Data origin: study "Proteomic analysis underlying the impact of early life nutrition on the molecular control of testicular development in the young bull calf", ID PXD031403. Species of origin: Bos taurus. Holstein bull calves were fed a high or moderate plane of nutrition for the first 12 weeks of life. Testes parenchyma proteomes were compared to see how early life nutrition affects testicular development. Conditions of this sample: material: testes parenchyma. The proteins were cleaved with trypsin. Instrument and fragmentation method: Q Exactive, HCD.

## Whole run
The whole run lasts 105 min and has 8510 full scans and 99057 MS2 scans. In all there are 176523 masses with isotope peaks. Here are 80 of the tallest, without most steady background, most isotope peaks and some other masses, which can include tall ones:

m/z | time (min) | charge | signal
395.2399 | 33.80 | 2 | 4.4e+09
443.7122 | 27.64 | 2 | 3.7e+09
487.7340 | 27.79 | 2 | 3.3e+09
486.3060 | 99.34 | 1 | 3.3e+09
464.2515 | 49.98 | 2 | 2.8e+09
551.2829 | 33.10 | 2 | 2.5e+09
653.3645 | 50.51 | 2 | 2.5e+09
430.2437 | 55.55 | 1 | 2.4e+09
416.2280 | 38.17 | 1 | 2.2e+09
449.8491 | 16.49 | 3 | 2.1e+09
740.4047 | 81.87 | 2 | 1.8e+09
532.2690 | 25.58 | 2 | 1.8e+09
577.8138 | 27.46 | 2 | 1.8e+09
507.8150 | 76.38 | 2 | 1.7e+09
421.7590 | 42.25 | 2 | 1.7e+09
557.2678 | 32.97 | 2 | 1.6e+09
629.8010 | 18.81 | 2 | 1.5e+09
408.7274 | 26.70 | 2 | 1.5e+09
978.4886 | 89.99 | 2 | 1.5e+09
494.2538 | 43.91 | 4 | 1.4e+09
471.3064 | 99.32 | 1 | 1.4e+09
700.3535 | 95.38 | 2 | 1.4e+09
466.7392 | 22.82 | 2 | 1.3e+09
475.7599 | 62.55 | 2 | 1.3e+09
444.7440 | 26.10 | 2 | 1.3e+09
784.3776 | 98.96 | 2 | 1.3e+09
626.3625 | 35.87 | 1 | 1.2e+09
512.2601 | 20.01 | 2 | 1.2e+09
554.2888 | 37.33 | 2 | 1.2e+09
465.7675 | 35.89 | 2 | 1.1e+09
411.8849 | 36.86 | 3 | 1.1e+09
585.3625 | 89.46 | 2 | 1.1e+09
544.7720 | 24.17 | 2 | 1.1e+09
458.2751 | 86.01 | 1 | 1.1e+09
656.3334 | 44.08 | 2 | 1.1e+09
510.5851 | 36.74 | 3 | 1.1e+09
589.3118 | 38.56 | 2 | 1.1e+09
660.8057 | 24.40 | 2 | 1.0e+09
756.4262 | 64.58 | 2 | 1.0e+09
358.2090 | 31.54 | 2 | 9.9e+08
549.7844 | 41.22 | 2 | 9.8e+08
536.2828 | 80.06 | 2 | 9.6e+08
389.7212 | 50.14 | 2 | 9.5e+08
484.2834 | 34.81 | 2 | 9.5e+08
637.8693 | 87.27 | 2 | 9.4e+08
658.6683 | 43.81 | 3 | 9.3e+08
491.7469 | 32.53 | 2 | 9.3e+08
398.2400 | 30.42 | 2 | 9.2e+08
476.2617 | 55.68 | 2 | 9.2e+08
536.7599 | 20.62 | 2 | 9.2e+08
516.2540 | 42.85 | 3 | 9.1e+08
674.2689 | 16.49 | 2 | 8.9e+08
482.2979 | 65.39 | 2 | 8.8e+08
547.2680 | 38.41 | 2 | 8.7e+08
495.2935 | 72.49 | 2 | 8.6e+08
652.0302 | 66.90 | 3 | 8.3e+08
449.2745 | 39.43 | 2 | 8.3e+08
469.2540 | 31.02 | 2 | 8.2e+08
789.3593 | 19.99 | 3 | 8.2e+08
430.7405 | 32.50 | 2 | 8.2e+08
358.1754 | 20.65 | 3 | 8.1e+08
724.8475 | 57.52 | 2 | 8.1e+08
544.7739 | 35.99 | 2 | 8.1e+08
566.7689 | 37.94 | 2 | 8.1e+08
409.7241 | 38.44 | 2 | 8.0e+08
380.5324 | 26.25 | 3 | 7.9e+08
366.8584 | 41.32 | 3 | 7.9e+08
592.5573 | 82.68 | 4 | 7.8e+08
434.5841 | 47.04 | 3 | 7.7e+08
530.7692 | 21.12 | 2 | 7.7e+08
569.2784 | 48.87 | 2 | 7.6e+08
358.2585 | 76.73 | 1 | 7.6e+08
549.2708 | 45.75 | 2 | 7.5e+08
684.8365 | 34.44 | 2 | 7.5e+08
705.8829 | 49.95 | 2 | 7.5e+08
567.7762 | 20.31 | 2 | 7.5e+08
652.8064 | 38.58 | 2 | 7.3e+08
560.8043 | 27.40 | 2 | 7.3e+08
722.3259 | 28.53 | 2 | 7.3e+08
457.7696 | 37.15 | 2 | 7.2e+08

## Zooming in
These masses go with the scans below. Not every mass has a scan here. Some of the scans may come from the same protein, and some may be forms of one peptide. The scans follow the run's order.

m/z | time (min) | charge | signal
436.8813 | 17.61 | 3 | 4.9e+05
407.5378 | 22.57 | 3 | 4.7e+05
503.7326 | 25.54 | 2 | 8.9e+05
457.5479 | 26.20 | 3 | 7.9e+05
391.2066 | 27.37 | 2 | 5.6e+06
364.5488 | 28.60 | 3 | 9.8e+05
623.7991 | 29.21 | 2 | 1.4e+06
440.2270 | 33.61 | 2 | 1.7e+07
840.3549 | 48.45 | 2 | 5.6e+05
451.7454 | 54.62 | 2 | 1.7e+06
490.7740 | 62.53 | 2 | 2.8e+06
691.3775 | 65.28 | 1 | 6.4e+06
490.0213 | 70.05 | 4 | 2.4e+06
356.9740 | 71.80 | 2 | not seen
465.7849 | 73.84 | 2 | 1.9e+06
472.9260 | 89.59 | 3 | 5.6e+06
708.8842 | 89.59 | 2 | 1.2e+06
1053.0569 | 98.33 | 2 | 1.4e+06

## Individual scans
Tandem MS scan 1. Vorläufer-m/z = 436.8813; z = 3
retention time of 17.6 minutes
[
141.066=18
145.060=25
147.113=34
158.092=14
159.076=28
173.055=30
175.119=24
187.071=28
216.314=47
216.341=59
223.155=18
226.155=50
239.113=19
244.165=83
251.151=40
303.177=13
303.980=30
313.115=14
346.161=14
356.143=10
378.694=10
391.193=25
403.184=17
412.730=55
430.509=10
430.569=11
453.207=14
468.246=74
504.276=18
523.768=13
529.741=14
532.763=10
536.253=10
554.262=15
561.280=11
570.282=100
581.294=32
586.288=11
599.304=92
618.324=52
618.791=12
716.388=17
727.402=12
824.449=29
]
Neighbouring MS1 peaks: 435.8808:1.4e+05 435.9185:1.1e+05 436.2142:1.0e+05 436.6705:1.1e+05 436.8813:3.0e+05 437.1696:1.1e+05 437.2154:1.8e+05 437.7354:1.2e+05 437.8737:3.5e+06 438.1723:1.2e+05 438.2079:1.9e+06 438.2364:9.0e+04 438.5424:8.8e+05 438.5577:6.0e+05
Best match: HLSDTHNISER 0.99
From: Zinc finger protein 131 (ZNF131, A0A3Q1LUV9)
Identified fragments:
- 618.324: y5
- 251.151: b2
- 391.193: y3
- 175.119: y1
- 504.276: y4
- 223.155: a2
- 403.184: b7 2+
- 554.262: b5
- 346.161: b6 2+
- 453.207: b4
- 158.092: y1-NH3
- 529.741: y9 2+
- 586.288: y10 2+
- 536.253: b5-H2O

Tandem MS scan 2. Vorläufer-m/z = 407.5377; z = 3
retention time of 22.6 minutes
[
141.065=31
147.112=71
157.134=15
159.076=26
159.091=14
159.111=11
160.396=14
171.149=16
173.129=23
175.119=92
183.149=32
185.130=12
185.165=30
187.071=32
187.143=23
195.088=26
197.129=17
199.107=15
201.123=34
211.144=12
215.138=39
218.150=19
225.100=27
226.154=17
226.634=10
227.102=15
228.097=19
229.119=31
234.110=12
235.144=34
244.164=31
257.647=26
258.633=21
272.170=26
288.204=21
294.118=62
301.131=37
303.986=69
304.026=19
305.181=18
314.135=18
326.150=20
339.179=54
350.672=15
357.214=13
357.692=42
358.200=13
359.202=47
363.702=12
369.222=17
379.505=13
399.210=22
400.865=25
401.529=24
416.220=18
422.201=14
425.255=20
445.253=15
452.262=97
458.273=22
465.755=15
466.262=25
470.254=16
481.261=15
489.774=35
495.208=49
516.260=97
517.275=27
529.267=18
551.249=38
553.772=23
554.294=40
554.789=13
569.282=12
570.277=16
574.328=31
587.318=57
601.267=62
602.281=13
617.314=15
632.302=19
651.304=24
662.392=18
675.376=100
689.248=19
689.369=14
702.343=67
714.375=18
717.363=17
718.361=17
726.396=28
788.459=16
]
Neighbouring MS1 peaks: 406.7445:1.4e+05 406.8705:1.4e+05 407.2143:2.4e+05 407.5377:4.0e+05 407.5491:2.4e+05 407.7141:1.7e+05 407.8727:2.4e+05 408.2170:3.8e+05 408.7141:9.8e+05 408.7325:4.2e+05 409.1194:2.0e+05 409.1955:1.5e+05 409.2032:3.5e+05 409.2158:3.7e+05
Best match: YHGHPLPM(+15.99)PR 0.99
From: Lactoperoxidase (PXDN, A0A3Q1MSA0)
Identified fragments:
- 452.262: y4-CH4SO
- 516.260: y4
- 175.119: y1
- 495.208: b4
- 301.131: b2
- 726.396: y6
- 272.170: y2
- 401.529: p-H2O 3+
- 258.633: y4 2+
- 529.267: y9 2+
- 662.392: y6-CH4SO
- 363.702: y6 2+
- 226.634: y4-CH4SO 2+

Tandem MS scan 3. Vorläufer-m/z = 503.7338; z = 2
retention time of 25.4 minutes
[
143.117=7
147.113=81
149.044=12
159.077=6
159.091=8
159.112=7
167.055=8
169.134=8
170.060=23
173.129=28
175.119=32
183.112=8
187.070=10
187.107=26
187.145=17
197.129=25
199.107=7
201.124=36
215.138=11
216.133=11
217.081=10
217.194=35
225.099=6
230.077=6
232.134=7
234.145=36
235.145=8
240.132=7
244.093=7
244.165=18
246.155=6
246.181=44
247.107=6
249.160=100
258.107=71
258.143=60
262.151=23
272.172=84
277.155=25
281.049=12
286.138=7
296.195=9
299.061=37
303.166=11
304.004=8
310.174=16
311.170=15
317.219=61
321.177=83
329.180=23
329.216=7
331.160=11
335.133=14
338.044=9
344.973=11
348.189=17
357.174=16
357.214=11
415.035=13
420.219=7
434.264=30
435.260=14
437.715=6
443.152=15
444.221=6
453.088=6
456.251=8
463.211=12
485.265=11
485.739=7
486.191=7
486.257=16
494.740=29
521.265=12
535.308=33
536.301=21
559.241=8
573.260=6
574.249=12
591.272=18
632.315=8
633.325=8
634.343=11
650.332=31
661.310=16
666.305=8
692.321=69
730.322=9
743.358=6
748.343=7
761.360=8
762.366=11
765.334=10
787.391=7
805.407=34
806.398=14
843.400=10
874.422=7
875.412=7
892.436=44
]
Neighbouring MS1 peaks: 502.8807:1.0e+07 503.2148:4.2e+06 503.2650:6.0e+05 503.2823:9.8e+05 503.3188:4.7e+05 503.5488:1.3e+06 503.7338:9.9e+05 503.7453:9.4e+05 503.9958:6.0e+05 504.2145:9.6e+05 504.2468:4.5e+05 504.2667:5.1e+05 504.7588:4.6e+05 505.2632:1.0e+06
Best match: YGNLDGDPR 0.90
From: Myotubularin related protein 7 (MTMR7, A0A3Q1MPN0)
Identified fragments:
- 272.172: y2
- 175.119: y1
- 335.133: b3
- 843.400: y8
- 559.241: y5
- 444.221: y4

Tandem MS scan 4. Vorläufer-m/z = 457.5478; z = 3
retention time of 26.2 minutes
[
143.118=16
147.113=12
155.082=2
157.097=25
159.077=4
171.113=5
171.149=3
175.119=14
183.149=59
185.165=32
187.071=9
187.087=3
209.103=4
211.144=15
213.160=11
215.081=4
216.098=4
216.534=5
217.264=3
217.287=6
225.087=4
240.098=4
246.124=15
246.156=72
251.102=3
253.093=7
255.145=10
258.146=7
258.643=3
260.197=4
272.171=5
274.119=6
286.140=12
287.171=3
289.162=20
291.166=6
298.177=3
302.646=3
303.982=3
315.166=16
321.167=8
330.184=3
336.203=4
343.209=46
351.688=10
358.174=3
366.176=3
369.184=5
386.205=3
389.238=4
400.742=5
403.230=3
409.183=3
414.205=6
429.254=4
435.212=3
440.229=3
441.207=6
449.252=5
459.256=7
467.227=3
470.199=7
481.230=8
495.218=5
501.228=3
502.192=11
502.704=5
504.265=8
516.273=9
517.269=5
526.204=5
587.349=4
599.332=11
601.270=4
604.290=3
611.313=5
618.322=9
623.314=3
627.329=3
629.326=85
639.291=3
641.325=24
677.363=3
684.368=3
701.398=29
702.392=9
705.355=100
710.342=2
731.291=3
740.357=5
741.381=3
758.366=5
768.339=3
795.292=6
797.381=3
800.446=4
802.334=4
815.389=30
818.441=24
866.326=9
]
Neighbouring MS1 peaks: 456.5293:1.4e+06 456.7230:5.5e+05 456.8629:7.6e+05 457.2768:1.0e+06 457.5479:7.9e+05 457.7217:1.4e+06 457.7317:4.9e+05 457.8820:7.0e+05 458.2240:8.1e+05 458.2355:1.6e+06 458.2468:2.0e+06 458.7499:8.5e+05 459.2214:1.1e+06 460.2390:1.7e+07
Best match: unidentified

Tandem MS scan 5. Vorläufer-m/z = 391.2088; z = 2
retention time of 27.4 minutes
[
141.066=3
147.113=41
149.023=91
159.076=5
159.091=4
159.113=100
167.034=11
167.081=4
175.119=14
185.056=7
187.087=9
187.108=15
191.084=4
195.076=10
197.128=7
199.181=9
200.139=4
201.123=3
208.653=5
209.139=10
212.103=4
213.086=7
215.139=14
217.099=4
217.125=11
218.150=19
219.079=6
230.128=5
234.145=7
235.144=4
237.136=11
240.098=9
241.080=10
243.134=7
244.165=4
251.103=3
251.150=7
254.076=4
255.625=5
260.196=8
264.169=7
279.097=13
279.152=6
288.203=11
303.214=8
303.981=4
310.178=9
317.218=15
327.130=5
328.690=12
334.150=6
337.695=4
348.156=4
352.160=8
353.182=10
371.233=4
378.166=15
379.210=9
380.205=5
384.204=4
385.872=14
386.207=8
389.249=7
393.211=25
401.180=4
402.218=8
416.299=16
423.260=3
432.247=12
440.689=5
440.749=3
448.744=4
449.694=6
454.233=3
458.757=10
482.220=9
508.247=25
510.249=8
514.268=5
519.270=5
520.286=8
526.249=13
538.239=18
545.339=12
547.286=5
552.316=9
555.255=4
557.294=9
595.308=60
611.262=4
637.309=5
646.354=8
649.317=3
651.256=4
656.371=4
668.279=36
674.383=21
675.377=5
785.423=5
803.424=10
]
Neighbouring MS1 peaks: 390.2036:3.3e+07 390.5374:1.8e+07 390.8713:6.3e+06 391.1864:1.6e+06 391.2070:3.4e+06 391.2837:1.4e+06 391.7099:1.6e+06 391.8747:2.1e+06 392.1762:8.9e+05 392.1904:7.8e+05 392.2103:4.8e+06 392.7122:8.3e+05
Best match: SVYDVAK 0.98
From: Metastasis associated 1 (MTA1, A0AAA9T4K1)
Identified fragments:
- 159.113: a2
- 595.308: y5
- 147.113: y1
- 218.150: y2
- 317.218: y3
- 187.108: b2
- 378.166: internal-VYD
- 432.247: y4
- 200.139: y2-H2O
- 201.123: y2-NH3
Apparently also in the isolation window: QELEEEIRK, charge 3, m/z 391.88; its peaks: y2 303.214, y3 416.299, y4 545.339, y5 674.383, y6 803.424

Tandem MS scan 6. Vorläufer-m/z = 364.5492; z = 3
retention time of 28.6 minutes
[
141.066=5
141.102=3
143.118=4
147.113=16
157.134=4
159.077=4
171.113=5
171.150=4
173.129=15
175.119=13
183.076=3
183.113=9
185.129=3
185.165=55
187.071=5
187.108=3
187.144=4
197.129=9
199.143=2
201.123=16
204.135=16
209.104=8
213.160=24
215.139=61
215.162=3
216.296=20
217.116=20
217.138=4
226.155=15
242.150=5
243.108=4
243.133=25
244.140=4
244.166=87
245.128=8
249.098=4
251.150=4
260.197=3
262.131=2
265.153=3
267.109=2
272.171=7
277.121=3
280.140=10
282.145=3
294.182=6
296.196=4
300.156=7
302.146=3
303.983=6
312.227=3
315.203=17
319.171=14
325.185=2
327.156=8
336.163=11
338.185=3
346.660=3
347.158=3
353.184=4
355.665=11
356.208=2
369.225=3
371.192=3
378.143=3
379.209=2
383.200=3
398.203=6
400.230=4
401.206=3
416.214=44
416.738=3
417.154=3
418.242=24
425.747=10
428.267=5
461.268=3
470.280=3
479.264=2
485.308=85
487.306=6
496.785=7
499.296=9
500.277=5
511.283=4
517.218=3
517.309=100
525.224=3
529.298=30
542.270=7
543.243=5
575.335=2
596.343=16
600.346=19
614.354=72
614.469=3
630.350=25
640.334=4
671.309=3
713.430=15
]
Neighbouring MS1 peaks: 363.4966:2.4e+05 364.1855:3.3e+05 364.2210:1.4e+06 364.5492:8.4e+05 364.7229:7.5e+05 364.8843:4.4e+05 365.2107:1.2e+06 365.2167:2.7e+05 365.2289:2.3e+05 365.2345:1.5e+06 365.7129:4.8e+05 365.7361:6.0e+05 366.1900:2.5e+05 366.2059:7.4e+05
Best match: VAAHLTVQPR 0.90
From: Lactoperoxidase (PXDN, A0A3Q1MSA0)
Identified fragments:
- 600.346: y5
- 713.430: y6
- 175.119: y1
- 425.747: y7 2+
- 499.296: y4
- 272.171: y2
- 496.785: y9 2+
- 242.150: b3
- 171.113: b2
- 143.118: a2
- 400.230: y3
- 461.268: y8 2+
- 416.738: y7-H2O 2+
- 383.200: y3-NH3
- 379.209: b4
- 575.335: b6-H2O

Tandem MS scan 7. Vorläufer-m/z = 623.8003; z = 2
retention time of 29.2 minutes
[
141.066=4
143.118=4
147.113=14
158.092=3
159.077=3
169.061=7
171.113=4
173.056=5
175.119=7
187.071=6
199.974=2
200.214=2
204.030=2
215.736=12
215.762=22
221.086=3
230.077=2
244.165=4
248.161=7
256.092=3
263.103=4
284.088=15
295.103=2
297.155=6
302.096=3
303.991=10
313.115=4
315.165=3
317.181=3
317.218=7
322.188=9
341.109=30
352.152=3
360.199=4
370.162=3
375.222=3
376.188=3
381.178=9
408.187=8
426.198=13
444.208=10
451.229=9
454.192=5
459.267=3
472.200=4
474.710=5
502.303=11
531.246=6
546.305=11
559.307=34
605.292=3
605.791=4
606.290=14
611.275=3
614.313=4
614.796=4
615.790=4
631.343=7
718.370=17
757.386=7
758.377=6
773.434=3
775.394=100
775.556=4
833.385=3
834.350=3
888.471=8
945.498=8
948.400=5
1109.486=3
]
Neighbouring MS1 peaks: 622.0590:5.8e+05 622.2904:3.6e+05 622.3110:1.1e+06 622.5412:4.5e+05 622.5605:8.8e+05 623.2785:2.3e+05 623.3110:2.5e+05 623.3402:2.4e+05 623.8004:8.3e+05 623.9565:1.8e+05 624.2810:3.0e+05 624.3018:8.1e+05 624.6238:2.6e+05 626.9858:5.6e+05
Best match: EGDGLGSEGQGIK 0.99
From: SURP and G-patch domain-containing protein 1 (SUGP1, A4FV64)
Identified fragments:
- 775.394: y8
- 341.109: b4-H2O
- 718.370: y7
- 284.088: b3-H2O
- 147.113: y1
- 502.303: y5
- 444.208: a5
- 945.498: y10
- 888.471: y9
- 631.343: y6
- 757.386: y8-H2O
- 317.218: y3
- 169.061: b2-H2O
- 758.377: y8-NH3
- 187.071: b2
- 173.056: internal-GD
- 454.192: b5-H2O
- 614.796: p-H2O 2+
- 143.118: internal-GL-CO
- 614.313: y6-NH3
- 472.200: b5
- 171.113: internal-GL
- 302.096: b3
- 315.165: internal-GLGS
- 159.077: a2
- 230.077: internal-GDG

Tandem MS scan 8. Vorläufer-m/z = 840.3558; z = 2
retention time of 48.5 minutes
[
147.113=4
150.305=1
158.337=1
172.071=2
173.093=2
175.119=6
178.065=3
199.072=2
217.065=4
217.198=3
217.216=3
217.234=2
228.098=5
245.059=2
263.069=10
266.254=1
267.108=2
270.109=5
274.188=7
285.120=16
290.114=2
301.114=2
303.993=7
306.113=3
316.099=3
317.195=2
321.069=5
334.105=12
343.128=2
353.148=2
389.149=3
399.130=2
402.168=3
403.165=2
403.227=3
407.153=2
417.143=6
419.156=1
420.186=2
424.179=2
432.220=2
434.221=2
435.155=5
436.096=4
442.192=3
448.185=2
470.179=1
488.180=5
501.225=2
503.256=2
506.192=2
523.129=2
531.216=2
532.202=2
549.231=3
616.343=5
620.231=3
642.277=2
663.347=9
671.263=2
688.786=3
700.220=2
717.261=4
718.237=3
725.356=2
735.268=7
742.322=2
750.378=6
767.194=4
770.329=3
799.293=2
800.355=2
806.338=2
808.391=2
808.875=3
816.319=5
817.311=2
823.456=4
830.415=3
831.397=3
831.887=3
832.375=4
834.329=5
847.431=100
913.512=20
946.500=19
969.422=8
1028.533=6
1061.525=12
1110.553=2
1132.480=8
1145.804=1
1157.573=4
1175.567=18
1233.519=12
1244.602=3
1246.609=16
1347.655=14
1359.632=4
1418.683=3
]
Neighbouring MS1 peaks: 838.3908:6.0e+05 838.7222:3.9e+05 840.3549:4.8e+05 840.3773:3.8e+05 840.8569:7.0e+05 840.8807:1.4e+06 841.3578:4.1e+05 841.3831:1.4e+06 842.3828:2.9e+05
Best match: C(+57.02)C(+57.02)DSEDPTVLADAAR 0.90
From: C1QTNF6 protein (C1QTNF6, A7E2Z1)
Identified fragments:
- 913.512: y9
- 175.119: y1
- 1028.533: y10
- 616.343: y6
- 321.069: b2
- 767.194: b6
- 1359.632: y13
- 1157.573: y11
- 436.096: b3
- 1244.602: y12
- 317.195: y3
- 503.256: y5
- 523.129: b4
- 432.220: y4

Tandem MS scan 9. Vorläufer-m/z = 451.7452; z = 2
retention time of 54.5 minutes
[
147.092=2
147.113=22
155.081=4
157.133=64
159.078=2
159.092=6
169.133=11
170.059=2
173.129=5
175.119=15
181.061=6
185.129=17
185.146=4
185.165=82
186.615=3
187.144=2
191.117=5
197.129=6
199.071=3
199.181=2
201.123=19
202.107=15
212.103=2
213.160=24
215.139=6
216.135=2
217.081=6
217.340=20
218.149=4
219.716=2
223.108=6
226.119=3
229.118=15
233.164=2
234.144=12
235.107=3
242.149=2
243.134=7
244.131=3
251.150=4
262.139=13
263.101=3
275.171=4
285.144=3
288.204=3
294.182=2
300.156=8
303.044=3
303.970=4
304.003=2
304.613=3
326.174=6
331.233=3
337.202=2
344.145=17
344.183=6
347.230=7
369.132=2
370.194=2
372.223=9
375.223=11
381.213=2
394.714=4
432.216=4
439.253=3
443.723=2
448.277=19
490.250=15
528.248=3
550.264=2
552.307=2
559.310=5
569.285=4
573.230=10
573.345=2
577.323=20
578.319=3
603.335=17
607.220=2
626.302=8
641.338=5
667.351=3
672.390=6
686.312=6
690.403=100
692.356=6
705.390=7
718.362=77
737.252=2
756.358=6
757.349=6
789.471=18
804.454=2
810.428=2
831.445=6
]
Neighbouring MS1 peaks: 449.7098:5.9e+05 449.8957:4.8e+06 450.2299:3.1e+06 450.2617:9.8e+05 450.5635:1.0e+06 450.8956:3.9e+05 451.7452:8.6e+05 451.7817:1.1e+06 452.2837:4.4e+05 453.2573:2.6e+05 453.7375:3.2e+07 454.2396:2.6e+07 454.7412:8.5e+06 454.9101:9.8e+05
Best match: ALDIDLDK 0.99
From: AP-3 complex subunit delta-1 (AP3D1, Q865S1)
Identified fragments:
- 718.362: y6
- 157.133: a2
- 147.113: y1
- 603.335: y5
- 344.145: internal-DID
- 185.129: b2
- 490.250: y4
- 262.139: y2
- 375.223: y3
- 300.156: b3
- 831.445: y7
- 244.131: y2-H2O

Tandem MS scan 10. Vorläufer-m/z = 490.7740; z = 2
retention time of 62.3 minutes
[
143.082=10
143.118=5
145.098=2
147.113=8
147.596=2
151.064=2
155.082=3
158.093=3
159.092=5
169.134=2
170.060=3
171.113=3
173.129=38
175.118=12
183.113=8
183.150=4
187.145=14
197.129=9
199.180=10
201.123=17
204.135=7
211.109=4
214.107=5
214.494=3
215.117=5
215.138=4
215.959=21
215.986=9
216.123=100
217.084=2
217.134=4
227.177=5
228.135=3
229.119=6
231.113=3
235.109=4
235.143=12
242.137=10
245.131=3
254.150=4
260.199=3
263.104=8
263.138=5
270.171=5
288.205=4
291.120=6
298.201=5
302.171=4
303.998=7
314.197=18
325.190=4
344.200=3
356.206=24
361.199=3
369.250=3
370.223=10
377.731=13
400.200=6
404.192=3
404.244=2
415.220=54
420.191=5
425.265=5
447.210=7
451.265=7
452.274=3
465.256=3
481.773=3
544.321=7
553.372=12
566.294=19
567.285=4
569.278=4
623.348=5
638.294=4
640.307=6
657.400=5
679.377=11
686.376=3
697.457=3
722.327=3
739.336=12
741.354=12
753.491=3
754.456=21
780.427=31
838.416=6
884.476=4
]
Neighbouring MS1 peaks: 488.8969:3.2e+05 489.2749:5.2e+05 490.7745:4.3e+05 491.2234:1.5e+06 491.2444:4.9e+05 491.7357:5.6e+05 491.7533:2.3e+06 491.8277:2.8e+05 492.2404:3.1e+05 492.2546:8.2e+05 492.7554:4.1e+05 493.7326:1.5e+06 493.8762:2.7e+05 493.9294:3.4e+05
Best match: SLTIDYIR 0.99
From: Carnitine O-palmitoyltransferase 2, mitochondrial (CPT2, Q2KJB7)
Identified fragments:
- 173.129: a2
- 780.427: y6
- 566.294: y4
- 201.123: b2
- 175.118: y1
- 679.377: y5
- 183.113: b2-H2O
- 451.265: y3
- 288.205: y2
- 302.171: b3
- 481.773: p-H2O 2+
- 158.093: y1-NH3

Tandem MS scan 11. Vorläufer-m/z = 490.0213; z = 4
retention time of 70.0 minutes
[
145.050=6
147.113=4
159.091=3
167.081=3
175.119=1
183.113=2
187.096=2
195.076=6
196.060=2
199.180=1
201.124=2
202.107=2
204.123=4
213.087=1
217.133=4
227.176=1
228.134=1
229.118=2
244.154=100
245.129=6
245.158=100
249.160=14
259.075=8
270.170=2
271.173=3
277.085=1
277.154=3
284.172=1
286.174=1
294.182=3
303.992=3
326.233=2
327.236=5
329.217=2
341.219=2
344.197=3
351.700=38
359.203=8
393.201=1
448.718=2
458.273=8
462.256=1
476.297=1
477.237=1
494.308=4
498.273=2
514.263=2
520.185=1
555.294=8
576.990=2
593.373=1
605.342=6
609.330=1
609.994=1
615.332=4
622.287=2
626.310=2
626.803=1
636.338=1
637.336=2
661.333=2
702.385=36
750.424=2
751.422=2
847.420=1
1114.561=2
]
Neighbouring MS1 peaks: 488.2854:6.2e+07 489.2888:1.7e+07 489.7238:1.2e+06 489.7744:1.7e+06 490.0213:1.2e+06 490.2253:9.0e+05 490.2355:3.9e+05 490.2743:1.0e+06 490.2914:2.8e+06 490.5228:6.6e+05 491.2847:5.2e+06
Best match: LDEDFRPLALGHVPLHK 0.90
From: Lactoperoxidase (PXDN, A0A3Q1MSA0)
Identified fragments:
- 615.332: y16 3+
- 147.113: y1
- 494.308: y4
- 201.124: a2
- 229.118: b2
- 576.990: y15 3+
- 476.297: y4-H2O
- 593.373: y5
- 284.172: y2

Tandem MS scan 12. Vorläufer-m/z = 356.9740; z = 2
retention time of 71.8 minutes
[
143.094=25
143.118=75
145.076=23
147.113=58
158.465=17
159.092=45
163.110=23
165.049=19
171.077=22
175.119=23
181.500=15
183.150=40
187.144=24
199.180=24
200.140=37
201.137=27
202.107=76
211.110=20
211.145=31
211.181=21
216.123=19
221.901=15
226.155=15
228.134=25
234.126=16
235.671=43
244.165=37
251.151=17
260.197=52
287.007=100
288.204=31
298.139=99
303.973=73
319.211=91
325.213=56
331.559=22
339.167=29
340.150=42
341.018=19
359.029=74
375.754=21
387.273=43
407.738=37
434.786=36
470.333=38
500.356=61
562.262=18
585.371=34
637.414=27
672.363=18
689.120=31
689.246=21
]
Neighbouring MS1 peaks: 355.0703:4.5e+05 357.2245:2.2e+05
Best match: no peptide assigned

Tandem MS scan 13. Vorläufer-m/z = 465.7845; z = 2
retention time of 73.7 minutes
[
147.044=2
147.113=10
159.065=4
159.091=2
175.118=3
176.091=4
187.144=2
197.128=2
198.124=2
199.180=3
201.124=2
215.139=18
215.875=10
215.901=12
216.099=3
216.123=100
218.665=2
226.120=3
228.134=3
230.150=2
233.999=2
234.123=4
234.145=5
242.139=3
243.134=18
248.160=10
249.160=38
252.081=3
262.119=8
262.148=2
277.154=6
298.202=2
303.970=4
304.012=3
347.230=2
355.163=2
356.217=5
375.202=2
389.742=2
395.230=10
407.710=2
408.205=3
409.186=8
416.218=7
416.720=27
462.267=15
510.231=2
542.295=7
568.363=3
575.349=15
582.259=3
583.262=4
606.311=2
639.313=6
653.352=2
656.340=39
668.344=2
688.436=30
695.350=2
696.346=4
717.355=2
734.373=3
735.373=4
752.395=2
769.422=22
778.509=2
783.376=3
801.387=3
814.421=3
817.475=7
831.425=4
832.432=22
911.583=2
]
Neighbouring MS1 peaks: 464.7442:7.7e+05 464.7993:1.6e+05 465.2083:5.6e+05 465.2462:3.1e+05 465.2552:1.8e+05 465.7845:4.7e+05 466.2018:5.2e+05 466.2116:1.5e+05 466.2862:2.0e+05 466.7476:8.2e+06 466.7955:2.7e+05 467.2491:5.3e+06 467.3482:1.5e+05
Best match: LELLSLSR 0.99
From: Carboxypeptidase N subunit 2 (CPN2, A6QP30)
Identified fragments:
- 688.436: y6
- 243.134: b2
- 215.139: a2
- 462.267: y4
- 575.349: y5
- 817.475: y7
- 356.217: b3
- 175.118: y1
- 262.148: y2

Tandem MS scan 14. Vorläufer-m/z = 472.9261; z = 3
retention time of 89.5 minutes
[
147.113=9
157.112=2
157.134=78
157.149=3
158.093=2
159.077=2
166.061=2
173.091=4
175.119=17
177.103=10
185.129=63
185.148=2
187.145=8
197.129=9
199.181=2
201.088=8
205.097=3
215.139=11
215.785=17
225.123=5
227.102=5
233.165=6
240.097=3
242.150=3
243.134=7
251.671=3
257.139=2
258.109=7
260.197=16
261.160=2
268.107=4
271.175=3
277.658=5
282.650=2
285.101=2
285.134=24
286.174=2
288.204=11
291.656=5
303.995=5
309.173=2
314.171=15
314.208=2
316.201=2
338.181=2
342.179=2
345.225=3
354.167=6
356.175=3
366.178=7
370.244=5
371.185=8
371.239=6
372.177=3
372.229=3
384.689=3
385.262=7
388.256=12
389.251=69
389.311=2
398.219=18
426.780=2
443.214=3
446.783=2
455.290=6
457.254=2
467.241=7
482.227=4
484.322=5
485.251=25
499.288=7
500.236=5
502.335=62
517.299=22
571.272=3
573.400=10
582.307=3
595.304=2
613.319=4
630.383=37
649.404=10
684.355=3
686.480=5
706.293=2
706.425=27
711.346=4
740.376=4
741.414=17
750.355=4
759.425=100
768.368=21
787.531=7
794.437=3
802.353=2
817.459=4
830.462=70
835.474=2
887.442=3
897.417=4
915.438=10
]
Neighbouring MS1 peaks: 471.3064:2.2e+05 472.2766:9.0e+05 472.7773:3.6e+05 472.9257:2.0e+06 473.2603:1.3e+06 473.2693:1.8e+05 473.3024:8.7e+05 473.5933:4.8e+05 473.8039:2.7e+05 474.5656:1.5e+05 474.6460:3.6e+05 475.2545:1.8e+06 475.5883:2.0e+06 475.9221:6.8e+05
Best match: FHISPEGFLTIR 0.99
From: Lactoperoxidase (PXDN, A0A3Q1MSA0)
Identified fragments:
- 389.251: y3
- 502.335: y4
- 706.425: y6
- 485.251: b4
- 285.134: b2
- 768.368: b7
- 398.219: b3
- 175.119: y1
- 288.204: y2
- 915.438: b8
- 649.404: y5
- 467.241: b4-H2O
- 371.239: y3-H2O
- 484.322: y4-H2O
- 291.656: b5 2+
- 750.355: b7-H2O
- 740.376: a7
- 817.459: y7-H2O
- 711.346: b6
- 582.307: b5
- 251.671: y4 2+
- 356.175: b6 2+
- 271.175: y2-NH3
- 887.442: a8
- 384.689: b7 2+
- 158.093: y1-NH3
- 282.650: b5-H2O 2+
- 257.139: a2
- 457.254: a4
- 835.474: y7
- 316.201: y5-H2O 2+
- 338.181: internal-HIS

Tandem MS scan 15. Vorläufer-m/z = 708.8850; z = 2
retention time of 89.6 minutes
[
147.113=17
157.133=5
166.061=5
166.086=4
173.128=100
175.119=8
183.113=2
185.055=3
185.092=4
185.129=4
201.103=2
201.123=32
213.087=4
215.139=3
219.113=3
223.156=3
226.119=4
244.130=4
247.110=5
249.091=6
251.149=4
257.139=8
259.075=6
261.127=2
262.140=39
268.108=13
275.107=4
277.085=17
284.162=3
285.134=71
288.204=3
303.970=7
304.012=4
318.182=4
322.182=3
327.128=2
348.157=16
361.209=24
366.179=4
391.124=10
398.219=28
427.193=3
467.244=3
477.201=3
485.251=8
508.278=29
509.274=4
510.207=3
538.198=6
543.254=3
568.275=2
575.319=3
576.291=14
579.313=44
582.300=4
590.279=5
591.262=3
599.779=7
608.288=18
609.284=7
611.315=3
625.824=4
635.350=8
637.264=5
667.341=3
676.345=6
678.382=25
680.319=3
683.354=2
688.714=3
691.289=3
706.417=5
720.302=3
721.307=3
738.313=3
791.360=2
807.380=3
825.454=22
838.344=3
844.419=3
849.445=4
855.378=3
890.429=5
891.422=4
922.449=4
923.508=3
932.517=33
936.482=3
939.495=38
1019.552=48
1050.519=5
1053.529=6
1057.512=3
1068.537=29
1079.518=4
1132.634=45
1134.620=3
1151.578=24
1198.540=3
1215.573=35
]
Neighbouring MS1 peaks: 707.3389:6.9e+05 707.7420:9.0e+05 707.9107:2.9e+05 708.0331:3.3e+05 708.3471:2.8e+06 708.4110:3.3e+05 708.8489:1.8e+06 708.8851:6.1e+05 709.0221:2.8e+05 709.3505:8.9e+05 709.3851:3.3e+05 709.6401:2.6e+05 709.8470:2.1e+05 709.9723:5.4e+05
Same neutral mass as scan 14, at another charge and at about the same time. The peaks in common include scan 14's b2, b3, b4, b5, y1, y2 and y6.
Best match: FHISPEGFLTIR 0.99
From: Lactoperoxidase (PXDN, A0A3Q1MSA0)
Identified fragments:
- 285.134: b2
- 1019.552: y9
- 1132.634: y10
- 932.517: y8
- 398.219: b3
- 635.350: y11 2+
- 257.139: a2
- 485.251: b4
- 175.119: y1
- 706.417: y6
- 582.300: b5
- 318.182: internal-GFL
- 467.244: b4-H2O
- 288.204: y2
Apparently also in the isolation window: TVM(+15.99)ENFVAFVDK, charge 2, m/z 708.34; its peaks: y1 147.113, b2 201.123, y2 262.140, b3 348.157, y3 361.209, b4 477.201, y4 508.278, y5 579.313, y6 678.382, b6 738.313, y7 825.454, y8 939.495, y9 1068.537, y10 1215.573

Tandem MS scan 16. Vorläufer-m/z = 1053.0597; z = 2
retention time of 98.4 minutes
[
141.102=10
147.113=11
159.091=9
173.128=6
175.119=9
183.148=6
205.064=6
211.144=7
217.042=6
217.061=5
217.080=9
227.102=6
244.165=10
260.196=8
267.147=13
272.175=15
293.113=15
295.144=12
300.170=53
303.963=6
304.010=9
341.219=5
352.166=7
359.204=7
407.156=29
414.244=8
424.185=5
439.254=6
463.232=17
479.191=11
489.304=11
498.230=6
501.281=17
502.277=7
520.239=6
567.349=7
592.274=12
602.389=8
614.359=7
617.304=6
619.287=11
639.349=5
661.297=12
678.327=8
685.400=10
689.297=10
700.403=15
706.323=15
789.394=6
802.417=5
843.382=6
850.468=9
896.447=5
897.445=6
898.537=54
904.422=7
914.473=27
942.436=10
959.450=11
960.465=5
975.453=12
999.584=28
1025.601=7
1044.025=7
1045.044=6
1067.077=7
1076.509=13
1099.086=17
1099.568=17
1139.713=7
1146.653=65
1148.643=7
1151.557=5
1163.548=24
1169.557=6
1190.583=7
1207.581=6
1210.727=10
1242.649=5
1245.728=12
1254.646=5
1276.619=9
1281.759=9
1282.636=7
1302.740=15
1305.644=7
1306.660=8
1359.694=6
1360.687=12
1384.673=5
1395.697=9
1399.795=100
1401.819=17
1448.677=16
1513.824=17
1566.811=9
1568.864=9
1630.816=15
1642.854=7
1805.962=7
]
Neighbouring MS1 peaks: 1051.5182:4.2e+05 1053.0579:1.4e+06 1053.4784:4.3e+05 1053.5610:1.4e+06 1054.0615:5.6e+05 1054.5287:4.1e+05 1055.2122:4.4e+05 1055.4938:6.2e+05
Best match: LWYENPGVFTPAQLTQIK 0.99
From: Lactoperoxidase (PXDN, A0A3Q1MSA0)
Identified fragments:
- 1399.795: y13
- 1146.653: y10
- 898.537: y8
- 300.170: b2
- 407.156: internal-YEN
- 999.584: y9
- 463.232: b3
- 1513.824: y14
- 706.323: b5
- 1302.740: y12
- 272.175: a2
- 293.113: internal-YE
- 700.403: y13 2+
- 592.274: b4
- 1245.728: y11
- 479.191: internal-WYE
- 959.450: b8
- 147.113: y1
- 489.304: y4
- 689.297: b5-NH3
- 942.436: b8-NH3
- 159.091: imm. W
- 678.327: a5
- 602.389: y5
- 260.196: y2
- 1642.854: y15
- 1805.962: y16
- 614.359: y11-H2O 2+
- 843.382: b7-NH3
- 1207.581: b10
- 639.349: internal-PAQLTQ

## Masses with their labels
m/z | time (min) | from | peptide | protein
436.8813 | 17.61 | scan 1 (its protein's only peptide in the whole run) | HLSDTHNISER | ZNF131 (rests on one peptide)
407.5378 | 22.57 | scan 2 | YHGHPLPM(+15.99)PR | PXDN
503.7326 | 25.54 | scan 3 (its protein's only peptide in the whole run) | YGNLDGDPR | MTMR7 (rests on one peptide)
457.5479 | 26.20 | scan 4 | unassigned | -
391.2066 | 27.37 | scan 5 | SVYDVAK | MTA1
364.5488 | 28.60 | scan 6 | VAAHLTVQPR | PXDN
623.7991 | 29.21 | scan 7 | EGDGLGSEGQGIK | SUGP1
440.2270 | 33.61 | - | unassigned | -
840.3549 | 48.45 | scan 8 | C(+57.02)C(+57.02)DSEDPTVLADAAR | C1QTNF6
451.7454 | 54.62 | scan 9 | ALDIDLDK | AP3D1
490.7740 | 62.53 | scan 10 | SLTIDYIR | CPT2
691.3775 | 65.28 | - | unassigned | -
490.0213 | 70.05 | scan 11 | LDEDFRPLALGHVPLHK | PXDN
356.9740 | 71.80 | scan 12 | unassigned | -
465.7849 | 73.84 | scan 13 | LELLSLSR | CPN2
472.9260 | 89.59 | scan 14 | FHISPEGFLTIR | PXDN
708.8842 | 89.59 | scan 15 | FHISPEGFLTIR | PXDN
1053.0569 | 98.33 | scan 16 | LWYENPGVFTPAQLTQIK | PXDN

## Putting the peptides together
- Scans 2, 6, 11, 14, 15 and 16: 5 peptides of Lactoperoxidase (PXDN, A0A3Q1MSA0). These scans cover residues 486-495, 544-555, 760-769, 1057-1073 and 1222-1239 of its 1451 residues.